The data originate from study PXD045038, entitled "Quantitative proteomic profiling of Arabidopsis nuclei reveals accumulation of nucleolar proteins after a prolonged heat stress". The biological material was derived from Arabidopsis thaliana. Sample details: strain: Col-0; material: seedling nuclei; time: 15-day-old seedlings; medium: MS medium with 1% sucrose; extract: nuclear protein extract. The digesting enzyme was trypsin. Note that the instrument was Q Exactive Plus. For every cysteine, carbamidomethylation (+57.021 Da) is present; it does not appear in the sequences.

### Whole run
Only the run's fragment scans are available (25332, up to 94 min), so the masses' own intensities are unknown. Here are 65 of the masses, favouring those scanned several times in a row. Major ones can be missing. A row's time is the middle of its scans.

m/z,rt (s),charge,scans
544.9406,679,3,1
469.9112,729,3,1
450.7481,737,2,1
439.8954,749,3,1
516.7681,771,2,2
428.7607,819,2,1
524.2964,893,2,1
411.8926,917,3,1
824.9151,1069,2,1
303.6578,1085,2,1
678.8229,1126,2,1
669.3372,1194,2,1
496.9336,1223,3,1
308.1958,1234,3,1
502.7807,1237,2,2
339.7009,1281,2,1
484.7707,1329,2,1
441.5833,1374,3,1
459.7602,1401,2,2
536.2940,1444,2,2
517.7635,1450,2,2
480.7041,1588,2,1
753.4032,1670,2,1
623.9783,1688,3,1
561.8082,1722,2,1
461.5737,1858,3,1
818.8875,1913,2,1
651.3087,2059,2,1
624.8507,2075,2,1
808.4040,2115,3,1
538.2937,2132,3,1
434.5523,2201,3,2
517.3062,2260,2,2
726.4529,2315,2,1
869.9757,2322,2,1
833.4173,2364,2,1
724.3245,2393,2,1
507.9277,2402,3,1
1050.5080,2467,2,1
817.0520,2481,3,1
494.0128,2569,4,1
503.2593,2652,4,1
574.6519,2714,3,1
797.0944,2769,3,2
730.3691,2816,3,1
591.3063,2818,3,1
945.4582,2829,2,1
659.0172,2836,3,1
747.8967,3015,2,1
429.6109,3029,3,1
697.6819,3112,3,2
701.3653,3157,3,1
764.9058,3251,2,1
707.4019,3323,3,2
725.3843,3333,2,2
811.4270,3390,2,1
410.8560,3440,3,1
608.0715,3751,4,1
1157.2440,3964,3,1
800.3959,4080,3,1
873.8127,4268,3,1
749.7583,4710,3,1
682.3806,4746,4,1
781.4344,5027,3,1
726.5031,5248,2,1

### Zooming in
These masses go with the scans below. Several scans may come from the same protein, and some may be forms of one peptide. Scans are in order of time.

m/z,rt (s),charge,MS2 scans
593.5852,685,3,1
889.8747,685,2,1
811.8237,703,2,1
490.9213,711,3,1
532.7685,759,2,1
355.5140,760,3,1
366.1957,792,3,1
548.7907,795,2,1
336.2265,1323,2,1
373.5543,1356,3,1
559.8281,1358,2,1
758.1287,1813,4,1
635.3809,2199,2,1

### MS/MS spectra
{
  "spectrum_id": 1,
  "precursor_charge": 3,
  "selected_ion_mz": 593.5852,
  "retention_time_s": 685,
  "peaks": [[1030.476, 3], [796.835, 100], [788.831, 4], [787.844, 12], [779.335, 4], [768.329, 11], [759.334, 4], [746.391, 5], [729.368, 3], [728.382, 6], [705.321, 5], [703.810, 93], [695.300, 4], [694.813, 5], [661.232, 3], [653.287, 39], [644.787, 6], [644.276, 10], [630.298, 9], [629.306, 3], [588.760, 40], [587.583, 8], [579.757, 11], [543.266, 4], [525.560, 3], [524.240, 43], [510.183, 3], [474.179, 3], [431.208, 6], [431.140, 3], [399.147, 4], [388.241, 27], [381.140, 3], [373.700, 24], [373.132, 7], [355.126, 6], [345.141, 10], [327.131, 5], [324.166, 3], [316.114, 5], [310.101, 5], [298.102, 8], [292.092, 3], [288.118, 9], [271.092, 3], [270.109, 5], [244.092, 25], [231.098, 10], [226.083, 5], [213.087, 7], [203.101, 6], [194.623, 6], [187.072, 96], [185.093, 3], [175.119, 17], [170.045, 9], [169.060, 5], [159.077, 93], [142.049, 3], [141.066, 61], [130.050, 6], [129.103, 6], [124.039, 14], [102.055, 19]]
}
First choice: GEGETEEGEDVSGDGRR 0.99
Matched peaks: 175.12 y1; 388.24 y3; 194.62 y3^2; 324.17 y6^2; 746.39 y7; 373.70 y7^2; 431.21 y8^2; 524.24 y10^2; 588.76 y11^2; 653.29 y12^2; 703.81 y13^2; 768.33 y14^2; 796.84 y15^2; 187.07 b2; 244.09 b3; 373.13 b4; 474.18 b5; 543.27 y5-NH3; 629.31 y6-H2O; 630.30 y6-NH3; 728.38 y7-H2O; 729.37 y7-NH3; 579.76 y11-H2O^2; 644.28 y12-H2O^2; 694.81 y13-H2O^2; 695.30 y13-NH3^2; 759.33 y14-H2O^2; 787.84 y15-H2O^2; 169.06 b2-H2O; 226.08 b3-H2O; 355.13 b4-H2O; 159.08 a2; 345.14 a4; 587.58 parent-H2O^3; 203.10 int. ET-CO; 213.09 int. ET-H2O; 231.10 int. ET; 270.11 int. GET-H2O; 288.12 int. GET; 298.10 int. EGE-H2O; 316.11 int. EGE; 431.14 int. EGED; 102.06 imm(E)

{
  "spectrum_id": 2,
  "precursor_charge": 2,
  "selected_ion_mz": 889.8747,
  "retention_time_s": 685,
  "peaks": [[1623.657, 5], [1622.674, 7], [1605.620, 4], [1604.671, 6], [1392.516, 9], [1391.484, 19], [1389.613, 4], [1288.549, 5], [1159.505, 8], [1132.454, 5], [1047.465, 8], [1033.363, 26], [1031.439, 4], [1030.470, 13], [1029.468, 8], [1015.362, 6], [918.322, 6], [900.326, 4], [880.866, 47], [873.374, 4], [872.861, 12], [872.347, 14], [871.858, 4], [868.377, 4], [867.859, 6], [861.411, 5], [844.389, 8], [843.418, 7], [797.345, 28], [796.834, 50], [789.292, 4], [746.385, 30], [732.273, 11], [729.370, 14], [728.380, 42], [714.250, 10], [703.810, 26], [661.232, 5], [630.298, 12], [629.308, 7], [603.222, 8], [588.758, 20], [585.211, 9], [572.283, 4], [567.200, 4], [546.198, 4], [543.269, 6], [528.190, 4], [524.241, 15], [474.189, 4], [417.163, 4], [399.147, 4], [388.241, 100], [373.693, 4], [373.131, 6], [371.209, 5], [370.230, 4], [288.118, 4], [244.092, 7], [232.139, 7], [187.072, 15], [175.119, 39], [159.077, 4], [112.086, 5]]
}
Same neutral mass as scan 1, at another charge and at about the same time. Shared peaks include scan 1's b5, y1, y3, y7, y10^2, y11^2, y13^2 and y15^2.
First choice: GEGETEEGEDVSGDGRR 0.99
Matched peaks: 175.12 y1; 388.24 y3; 746.39 y7; 861.41 y8; 1047.47 y10; 524.24 y10^2; 588.76 y11^2; 703.81 y13^2; 796.83 y15^2; 187.07 b2; 244.09 b3; 373.13 b4; 474.19 b5; 603.22 b6; 732.27 b7; 789.29 b8; 918.32 b9; 1033.36 b10; 1391.48 b14; 370.23 y3-H2O; 371.21 y3-NH3; 543.27 y5-NH3; 629.31 y6-H2O; 630.30 y6-NH3; 728.38 y7-H2O; 729.37 y7-NH3; 843.42 y8-H2O; 844.39 y8-NH3; 1029.47 y10-H2O; 1030.47 y10-NH3; 1159.51 y11-NH3; 1288.55 y12-NH3; 1389.61 y13-NH3; 585.21 b6-H2O; 714.25 b7-H2O; 900.33 b9-H2O; 1015.36 b10-H2O; 159.08 a2; 880.87 parent-H2O^2; 288.12 int. GET; 112.09 imm(R-NH3)

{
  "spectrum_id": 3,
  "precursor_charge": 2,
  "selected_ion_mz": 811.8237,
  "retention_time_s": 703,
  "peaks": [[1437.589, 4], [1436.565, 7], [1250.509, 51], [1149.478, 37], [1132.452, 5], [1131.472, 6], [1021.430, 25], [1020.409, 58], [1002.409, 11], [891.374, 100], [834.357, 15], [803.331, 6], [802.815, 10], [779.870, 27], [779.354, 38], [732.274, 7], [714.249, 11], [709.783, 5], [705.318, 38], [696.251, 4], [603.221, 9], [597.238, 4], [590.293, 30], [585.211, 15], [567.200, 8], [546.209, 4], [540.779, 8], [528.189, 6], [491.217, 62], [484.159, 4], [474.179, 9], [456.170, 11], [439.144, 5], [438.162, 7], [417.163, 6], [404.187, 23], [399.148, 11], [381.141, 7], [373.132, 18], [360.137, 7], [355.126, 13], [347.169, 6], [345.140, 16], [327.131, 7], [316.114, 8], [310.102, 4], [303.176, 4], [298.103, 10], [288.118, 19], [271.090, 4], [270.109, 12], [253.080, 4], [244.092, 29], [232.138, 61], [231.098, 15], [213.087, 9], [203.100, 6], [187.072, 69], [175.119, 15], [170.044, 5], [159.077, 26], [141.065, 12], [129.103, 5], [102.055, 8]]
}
Against scan 1, this peptide measures about 156.10 Da lighter. The peaks in common include that scan's b2, b3, b4, b5 and y1. Shifted by that mass: scan 1's y3 to 232.14 (y2 here), y7 to 590.29 (y6 here).
First choice: GEGETEEGEDVSGDGR 0.99
Matched peaks: 175.12 y1; 232.14 y2; 347.17 y3; 404.19 y4; 491.22 y5; 590.29 y6; 705.32 y7; 834.36 y8; 891.37 y9; 1020.41 y10; 1149.48 y11; 1250.51 y12; 1436.57 y14; 187.07 b2; 244.09 b3; 373.13 b4; 474.18 b5; 603.22 b6; 732.27 b7; 1002.41 y10-H2O; 1131.47 y11-H2O; 1132.45 y11-NH3; 709.78 y14-H2O^2; 355.13 b4-H2O; 456.17 b5-H2O; 585.21 b6-H2O; 714.25 b7-H2O; 159.08 a2; 345.14 a4; 802.82 parent-H2O^2; 203.10 int. ET-CO; 213.09 int. ET-H2O; 231.10 int. ET; 270.11 int. GET-H2O; 288.12 int. GET; 298.10 int. EGE-H2O; 316.11 int. EGE; 360.14 int. ETE; 417.16 int. EGET; 102.06 imm(E)

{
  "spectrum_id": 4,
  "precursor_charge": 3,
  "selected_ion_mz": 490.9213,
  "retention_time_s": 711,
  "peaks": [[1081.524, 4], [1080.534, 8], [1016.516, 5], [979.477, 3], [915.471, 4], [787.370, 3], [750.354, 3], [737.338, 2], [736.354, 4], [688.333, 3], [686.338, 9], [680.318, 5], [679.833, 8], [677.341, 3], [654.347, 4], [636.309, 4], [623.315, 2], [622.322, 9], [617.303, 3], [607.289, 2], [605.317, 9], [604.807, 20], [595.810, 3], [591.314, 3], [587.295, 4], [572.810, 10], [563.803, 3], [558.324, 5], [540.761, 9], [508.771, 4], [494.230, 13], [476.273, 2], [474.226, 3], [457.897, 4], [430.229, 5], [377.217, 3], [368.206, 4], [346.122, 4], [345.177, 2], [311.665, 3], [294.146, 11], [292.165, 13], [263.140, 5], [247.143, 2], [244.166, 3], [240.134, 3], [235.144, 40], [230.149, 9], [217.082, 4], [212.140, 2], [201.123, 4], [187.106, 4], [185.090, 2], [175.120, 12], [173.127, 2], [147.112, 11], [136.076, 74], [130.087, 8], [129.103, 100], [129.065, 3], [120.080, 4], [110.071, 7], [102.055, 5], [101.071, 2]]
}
First choice: VYKTDEIKAEM[+15.9949]K 0.99
Matched peaks: 147.11 y1; 294.15 y2; 494.23 y4; 622.32 y5; 311.67 y5^2; 368.21 y6^2; 979.48 y8; 1080.53 y9; 540.76 y9^2; 604.81 y10^2; 686.34 y11^2; 457.90 y11^3; 263.14 b2; 736.35 b6; 129.10 y1-H2O; 130.09 y1-NH3; 230.15 y2-CH4SO; 430.23 y4-CH4SO; 558.32 y5-CH4SO; 915.47 y8-CH4SO; 572.81 y10-CH4SO^2; 595.81 y10-H2O^2; 654.35 y11-CH4SO^2; 677.34 y11-H2O^2; 235.14 a2; 217.08 int. TD; 292.17 int. YK; 345.18 int. KTD; 346.12 int. TDE; 102.06 imm(E); 136.08 imm(Y)

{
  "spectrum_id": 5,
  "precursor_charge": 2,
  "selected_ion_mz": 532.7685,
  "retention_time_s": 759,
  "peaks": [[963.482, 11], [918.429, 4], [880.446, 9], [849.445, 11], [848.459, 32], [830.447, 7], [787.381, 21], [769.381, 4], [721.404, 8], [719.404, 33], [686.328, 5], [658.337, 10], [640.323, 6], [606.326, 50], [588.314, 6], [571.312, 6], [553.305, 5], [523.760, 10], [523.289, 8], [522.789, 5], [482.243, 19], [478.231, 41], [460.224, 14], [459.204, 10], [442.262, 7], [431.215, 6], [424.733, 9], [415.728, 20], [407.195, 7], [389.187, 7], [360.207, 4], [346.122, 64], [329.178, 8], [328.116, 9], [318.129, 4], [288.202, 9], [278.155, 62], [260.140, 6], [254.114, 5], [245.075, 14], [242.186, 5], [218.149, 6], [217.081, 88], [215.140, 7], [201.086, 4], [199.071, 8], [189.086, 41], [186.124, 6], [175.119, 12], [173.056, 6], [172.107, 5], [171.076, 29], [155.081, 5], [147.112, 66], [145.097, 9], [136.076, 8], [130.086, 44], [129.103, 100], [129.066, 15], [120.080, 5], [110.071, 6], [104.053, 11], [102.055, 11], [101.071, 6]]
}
First choice: TDEIKAEMK 0.99
Matched peaks: 147.11 y1; 278.16 y2; 407.20 y3; 478.23 y4; 606.33 y5; 719.40 y6; 360.21 y6^2; 848.46 y7; 424.73 y7^2; 963.48 y8; 482.24 y8^2; 217.08 b2; 346.12 b3; 459.20 b4; 658.34 b6; 787.38 b7; 918.43 b8; 129.10 y1-H2O; 130.09 y1-NH3; 260.14 y2-H2O; 389.19 y3-H2O; 460.22 y4-H2O; 588.31 y5-H2O; 830.45 y7-H2O; 415.73 y7-H2O^2; 199.07 b2-H2O; 328.12 b3-H2O; 640.32 b6-H2O; 769.38 b7-H2O; 189.09 a2; 318.13 a3; 431.22 a4; 523.76 parent-H2O^2; 201.09 int. AE; 242.19 int. IK; 245.08 int. DE; 329.18 int. KAE; 442.26 int. EIKA; 102.06 imm(E); 104.05 imm(M)

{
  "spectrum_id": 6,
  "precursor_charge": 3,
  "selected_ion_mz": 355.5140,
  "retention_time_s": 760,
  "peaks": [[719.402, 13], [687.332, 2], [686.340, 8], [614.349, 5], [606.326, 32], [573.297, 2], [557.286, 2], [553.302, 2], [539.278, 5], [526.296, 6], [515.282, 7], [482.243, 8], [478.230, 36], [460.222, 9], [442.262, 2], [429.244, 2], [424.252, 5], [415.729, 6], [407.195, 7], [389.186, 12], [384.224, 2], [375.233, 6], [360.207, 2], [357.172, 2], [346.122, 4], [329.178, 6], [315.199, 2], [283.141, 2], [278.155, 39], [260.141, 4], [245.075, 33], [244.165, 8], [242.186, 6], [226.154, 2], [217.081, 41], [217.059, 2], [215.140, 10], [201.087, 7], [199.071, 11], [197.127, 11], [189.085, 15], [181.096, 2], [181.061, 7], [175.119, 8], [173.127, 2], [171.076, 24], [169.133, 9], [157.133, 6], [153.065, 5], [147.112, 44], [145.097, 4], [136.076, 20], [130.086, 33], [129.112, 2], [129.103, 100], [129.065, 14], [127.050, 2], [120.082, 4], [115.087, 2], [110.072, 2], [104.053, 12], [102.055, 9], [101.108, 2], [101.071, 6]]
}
Same neutral mass as scan 5, in a different charge state and at about the same time. Recurring here: that scan's y1, y2, y3, y4, y5, y6, y6^2 and y8^2.
First choice: TDEIKAEMK 0.99
Matched peaks: 147.11 y1; 278.16 y2; 407.20 y3; 478.23 y4; 606.33 y5; 719.40 y6; 360.21 y6^2; 482.24 y8^2; 217.08 b2; 346.12 b3; 129.10 y1-H2O; 130.09 y1-NH3; 260.14 y2-H2O; 389.19 y3-H2O; 460.22 y4-H2O; 415.73 y7-H2O^2; 199.07 b2-H2O; 189.09 a2; 201.09 int. AE; 242.19 int. IK; 245.08 int. DE; 329.18 int. KAE; 442.26 int. EIKA; 101.11 imm(K); 102.06 imm(E); 104.05 imm(M)

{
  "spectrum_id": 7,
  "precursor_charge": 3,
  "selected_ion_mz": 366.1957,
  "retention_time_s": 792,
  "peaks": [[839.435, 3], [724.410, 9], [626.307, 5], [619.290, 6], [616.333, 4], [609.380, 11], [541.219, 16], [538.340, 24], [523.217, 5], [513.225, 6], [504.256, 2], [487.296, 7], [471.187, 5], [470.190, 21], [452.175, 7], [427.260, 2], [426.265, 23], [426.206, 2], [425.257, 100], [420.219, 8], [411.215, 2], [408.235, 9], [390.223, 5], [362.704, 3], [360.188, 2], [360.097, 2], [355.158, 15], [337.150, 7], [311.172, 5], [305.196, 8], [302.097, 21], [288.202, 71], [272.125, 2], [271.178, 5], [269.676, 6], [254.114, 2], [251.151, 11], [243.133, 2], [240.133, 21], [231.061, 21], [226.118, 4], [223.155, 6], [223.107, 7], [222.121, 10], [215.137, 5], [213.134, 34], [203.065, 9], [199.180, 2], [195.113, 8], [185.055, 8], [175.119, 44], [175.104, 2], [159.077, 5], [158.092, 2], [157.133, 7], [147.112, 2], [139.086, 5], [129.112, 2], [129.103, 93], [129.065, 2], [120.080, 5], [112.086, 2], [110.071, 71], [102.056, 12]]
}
First choice: EKDDALHLR 0.99
Matched peaks: 175.12 y1; 288.20 y2; 425.26 y3; 213.13 y3^2; 538.34 y4; 269.68 y4^2; 609.38 y5; 305.20 y5^2; 724.41 y6; 362.70 y6^2; 839.44 y7; 420.22 y7^2; 158.09 y1-NH3; 271.18 y2-NH3; 408.24 y3-NH3; 411.22 y7-H2O^2; 240.13 b2-H2O; 355.16 b3-H2O; 470.19 b4-H2O; 541.22 b5-H2O; 102.06 a1; 360.19 parent-H2O^3; 203.07 int. DD-CO; 223.16 int. LH-CO; 231.06 int. DD; 251.15 int. LH; 302.10 int. DDA; 110.07 imm(H); 112.09 imm(R-NH3); 129.11 imm(R)

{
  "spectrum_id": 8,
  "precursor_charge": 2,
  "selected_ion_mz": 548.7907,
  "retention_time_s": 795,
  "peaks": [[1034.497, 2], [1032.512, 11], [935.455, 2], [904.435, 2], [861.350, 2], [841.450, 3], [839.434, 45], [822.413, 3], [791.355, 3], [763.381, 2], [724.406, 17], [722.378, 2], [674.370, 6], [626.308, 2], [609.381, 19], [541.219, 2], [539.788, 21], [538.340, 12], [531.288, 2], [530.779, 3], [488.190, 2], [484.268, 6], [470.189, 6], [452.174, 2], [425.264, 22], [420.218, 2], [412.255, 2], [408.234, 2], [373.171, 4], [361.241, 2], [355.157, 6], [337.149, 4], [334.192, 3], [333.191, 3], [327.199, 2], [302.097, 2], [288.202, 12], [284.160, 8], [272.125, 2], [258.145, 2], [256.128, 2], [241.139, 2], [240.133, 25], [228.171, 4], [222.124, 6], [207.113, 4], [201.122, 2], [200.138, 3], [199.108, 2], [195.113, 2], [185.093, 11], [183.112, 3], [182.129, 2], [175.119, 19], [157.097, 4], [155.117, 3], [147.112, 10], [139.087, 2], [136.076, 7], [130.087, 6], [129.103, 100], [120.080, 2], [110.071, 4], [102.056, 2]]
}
Same neutral mass as scan 7, at another charge and at about the same time. Shared peaks include scan 7's y1, y2, y3, y4, y5, y6, y7 and y7^2.
First choice: EKDDALHLR 0.99
Matched peaks: 175.12 y1; 288.20 y2; 425.26 y3; 538.34 y4; 609.38 y5; 724.41 y6; 839.43 y7; 420.22 y7^2; 484.27 y8^2; 258.15 b2; 373.17 b3; 488.19 b4; 408.23 y3-NH3; 822.41 y7-NH3; 240.13 b2-H2O; 355.16 b3-H2O; 470.19 b4-H2O; 541.22 b5-H2O; 791.36 b7-H2O; 904.44 b8-H2O; 102.06 a1; 539.79 parent-H2O^2; 302.10 int. DDA; 110.07 imm(H)

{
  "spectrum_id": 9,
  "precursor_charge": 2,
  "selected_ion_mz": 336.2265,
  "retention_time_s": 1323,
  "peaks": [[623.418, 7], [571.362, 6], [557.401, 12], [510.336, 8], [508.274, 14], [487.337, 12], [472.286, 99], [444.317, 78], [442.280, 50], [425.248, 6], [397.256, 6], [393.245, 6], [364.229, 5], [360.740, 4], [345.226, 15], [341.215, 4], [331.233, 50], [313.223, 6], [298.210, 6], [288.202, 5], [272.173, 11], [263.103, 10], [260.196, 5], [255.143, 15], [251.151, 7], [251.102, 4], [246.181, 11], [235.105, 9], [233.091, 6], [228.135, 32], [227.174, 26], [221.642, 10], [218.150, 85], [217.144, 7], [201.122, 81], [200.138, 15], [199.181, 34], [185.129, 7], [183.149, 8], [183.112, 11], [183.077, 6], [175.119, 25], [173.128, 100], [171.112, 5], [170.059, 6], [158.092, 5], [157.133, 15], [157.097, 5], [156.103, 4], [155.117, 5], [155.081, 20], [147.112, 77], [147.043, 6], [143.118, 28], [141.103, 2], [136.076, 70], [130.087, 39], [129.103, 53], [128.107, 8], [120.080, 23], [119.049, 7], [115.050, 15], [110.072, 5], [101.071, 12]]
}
First choice: GGLLIAK 0.95
Matched peaks: 147.11 y1; 218.15 y2; 331.23 y3; 444.32 y4; 557.40 y5; 115.05 b2; 228.14 b3; 341.22 b4; 129.10 y1-H2O; 130.09 y1-NH3; 201.12 y2-NH3; 313.22 y3-H2O; 200.14 a3; 298.21 int. LIA

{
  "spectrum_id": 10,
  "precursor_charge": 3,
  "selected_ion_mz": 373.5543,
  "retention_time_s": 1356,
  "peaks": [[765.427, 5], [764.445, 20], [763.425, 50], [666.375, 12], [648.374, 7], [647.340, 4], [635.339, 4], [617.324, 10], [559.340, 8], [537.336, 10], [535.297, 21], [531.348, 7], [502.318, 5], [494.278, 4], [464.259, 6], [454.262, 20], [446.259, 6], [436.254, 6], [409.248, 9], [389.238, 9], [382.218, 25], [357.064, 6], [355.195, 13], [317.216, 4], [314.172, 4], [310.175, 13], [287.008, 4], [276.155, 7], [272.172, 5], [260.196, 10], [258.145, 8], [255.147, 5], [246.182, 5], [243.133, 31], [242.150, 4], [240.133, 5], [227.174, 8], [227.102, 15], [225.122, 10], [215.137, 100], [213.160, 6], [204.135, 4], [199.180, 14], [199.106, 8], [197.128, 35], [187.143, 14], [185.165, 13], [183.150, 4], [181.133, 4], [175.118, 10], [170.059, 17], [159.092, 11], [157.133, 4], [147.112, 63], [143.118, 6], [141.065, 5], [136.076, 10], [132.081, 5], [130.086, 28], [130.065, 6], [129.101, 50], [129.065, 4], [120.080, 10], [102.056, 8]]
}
First choice: IELPEKVYK 0.99
Matched peaks: 147.11 y1; 310.18 y2; 409.25 y3; 537.34 y4; 666.38 y5; 763.43 y6; 382.22 y6^2; 255.15 y6^3; 243.13 b2; 129.10 y1-H2O; 130.09 y1-NH3; 648.37 y5-H2O; 494.28 y8-H2O^2; 225.12 b2-H2O; 215.14 a2; 199.11 int. PE-CO; 227.10 int. PE; 240.13 int. EK-H2O; 258.15 int. EK; 355.20 int. PEK; 454.26 int. PEKV; 617.32 int. PEKVY; 102.06 imm(E); 136.08 imm(Y)

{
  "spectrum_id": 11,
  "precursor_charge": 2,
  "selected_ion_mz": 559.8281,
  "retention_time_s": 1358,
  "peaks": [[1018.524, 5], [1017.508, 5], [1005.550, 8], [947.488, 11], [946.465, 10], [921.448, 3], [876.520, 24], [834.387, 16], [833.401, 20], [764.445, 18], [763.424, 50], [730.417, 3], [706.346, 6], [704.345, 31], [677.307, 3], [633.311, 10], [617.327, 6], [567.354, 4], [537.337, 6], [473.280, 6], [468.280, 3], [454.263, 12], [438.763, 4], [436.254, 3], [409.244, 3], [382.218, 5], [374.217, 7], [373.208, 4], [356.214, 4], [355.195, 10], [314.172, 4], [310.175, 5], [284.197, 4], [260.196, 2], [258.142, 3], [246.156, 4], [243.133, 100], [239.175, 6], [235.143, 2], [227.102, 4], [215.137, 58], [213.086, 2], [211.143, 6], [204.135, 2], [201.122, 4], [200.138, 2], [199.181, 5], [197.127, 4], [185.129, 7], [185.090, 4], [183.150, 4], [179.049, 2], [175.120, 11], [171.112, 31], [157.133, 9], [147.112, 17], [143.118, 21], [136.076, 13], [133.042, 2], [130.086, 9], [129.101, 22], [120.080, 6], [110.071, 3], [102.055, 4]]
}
Same neutral mass as scan 10, in a different charge state and at about the same time. The peaks in common include that scan's b2, y1, y2, y3, y4, y6 and y6^2.
First choice: IELPEKVYK 0.99
Matched peaks: 147.11 y1; 310.18 y2; 409.24 y3; 537.34 y4; 763.42 y6; 382.22 y6^2; 876.52 y7; 438.76 y7^2; 1005.55 y8; 243.13 b2; 356.21 b3; 129.10 y1-H2O; 130.09 y1-NH3; 215.14 a2; 183.15 int. LP-CO; 211.14 int. LP; 227.10 int. PE; 258.14 int. EK; 355.20 int. PEK; 454.26 int. PEKV; 468.28 int. LPEK; 617.33 int. PEKVY; 102.06 imm(E); 136.08 imm(Y)
Apparently also in the isolation window: VALEACVQAR (2+), giving 171.11 b2; 175.12 y1; 246.16 y2; 284.20 b3; 473.28 y4; 633.31 y5; 704.35 y6; 1017.51 y9

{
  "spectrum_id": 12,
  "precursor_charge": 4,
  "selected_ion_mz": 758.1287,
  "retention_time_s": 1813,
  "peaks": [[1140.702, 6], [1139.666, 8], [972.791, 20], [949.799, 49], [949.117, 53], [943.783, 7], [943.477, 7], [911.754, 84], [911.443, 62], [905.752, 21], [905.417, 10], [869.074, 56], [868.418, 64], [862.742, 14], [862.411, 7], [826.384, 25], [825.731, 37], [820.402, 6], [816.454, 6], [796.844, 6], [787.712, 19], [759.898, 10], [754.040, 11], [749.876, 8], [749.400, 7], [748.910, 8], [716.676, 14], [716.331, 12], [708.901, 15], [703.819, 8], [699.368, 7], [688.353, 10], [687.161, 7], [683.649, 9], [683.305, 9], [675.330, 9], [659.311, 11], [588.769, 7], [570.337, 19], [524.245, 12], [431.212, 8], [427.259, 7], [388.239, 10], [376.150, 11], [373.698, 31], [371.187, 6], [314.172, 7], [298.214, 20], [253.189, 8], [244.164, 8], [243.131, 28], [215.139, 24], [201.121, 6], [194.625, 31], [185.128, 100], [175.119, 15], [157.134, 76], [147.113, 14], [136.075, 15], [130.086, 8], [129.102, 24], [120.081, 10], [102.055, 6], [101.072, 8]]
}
Relative to scan 2, this peptide measures about 1250.75 Da heavier. The peaks in common include that scan's y1, y3, y10^2, y11^2, y13^2 and y15^2.
First choice: LALEQNTLVIRGEGETEEGEDVSGDGRR 0.99
Matched peaks: 175.12 y1; 388.24 y3; 194.63 y3^2; 130.09 y3^3; 373.70 y7^2; 431.21 y8^2; 524.25 y10^2; 588.77 y11^2; 703.82 y13^2; 796.84 y15^2; 683.31 y19^3; 716.33 y20^3; 754.04 y21^3; 787.71 y22^3; 825.73 y23^3; 868.42 y24^3; 911.44 y25^3; 949.12 y26^3; 972.79 y27^3; 185.13 b2; 298.21 b3; 427.26 b4; 243.13 y4-H2O^2; 157.13 a2; 215.14 int. TL; 314.17 int. ALE; 101.07 imm(Q); 102.06 imm(E)

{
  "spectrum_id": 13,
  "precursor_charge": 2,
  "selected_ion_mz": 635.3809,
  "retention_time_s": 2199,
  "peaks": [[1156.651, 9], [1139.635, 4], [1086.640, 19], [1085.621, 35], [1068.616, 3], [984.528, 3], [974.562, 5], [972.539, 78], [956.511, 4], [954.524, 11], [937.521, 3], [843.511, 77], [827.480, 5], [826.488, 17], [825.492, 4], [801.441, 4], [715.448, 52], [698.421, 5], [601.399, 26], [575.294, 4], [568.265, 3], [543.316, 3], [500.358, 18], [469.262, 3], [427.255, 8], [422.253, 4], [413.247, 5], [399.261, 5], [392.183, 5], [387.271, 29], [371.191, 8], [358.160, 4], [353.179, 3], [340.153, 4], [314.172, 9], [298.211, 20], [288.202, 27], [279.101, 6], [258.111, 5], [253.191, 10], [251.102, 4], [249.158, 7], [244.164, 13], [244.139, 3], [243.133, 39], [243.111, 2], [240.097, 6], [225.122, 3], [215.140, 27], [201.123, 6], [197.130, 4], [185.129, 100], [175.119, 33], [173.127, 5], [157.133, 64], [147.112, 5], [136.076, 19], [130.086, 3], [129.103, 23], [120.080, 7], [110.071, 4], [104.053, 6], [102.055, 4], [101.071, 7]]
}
Compared with scan 12, the neutral mass is about 1759.74 Da lighter. Recurring here: that scan's b2, b3, b4 and y1.
First choice: LALEQNTLVIR 0.99
Matched peaks: 175.12 y1; 288.20 y2; 387.27 y3; 500.36 y4; 601.40 y5; 715.45 y6; 843.51 y7; 422.25 y7^2; 972.54 y8; 1085.62 y9; 543.32 y9^2; 1156.65 y10; 185.13 b2; 298.21 b3; 427.26 b4; 698.42 y6-NH3; 825.49 y7-H2O; 826.49 y7-NH3; 413.25 y7-H2O^2; 954.52 y8-H2O; 1068.62 y9-NH3; 1139.64 y10-NH3; 157.13 a2; 399.26 a4; 215.14 int. TL; 225.12 int. LE-H2O; 243.13 int. LE; 314.17 int. ALE; 353.18 int. LEQ-H2O; 371.19 int. LEQ; 101.07 imm(Q); 102.06 imm(E)

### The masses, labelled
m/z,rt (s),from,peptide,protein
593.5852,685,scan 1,GEGETEEGEDVSGDGRR,HSP23.5
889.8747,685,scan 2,GEGETEEGEDVSGDGRR,HSP23.5
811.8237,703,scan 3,GEGETEEGEDVSGDGR,HSP23.5
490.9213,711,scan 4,VYKTDEIKAEM[+15.9949]K,HSP23.5
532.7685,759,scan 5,TDEIKAEMK,HSP23.5
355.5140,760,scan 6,TDEIKAEMK,HSP23.5
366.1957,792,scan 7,EKDDALHLR,HSP23.5
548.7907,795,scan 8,EKDDALHLR,HSP23.5
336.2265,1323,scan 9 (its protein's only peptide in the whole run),GGLLIAK,hypothetical protein (A0A7G2FB81) (rests on one peptide)
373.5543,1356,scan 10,IELPEKVYK,HSP23.5
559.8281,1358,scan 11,IELPEKVYK,HSP23.5
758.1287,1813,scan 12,LALEQNTLVIRGEGETEEGEDVSGDGRR,HSP23.5
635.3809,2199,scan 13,LALEQNTLVIR,HSP23.5

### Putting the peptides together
- Scans 1, 2, 3, 4, 5, 6, 7, 8, 10, 11, 12 and 13: 8 peptides of 23.5 kDa heat shock protein, mitochondrial (HSP23.5, Q9FGM9). These scans cover residues 115-123, 136-163 and 168-185 of its 210 residues.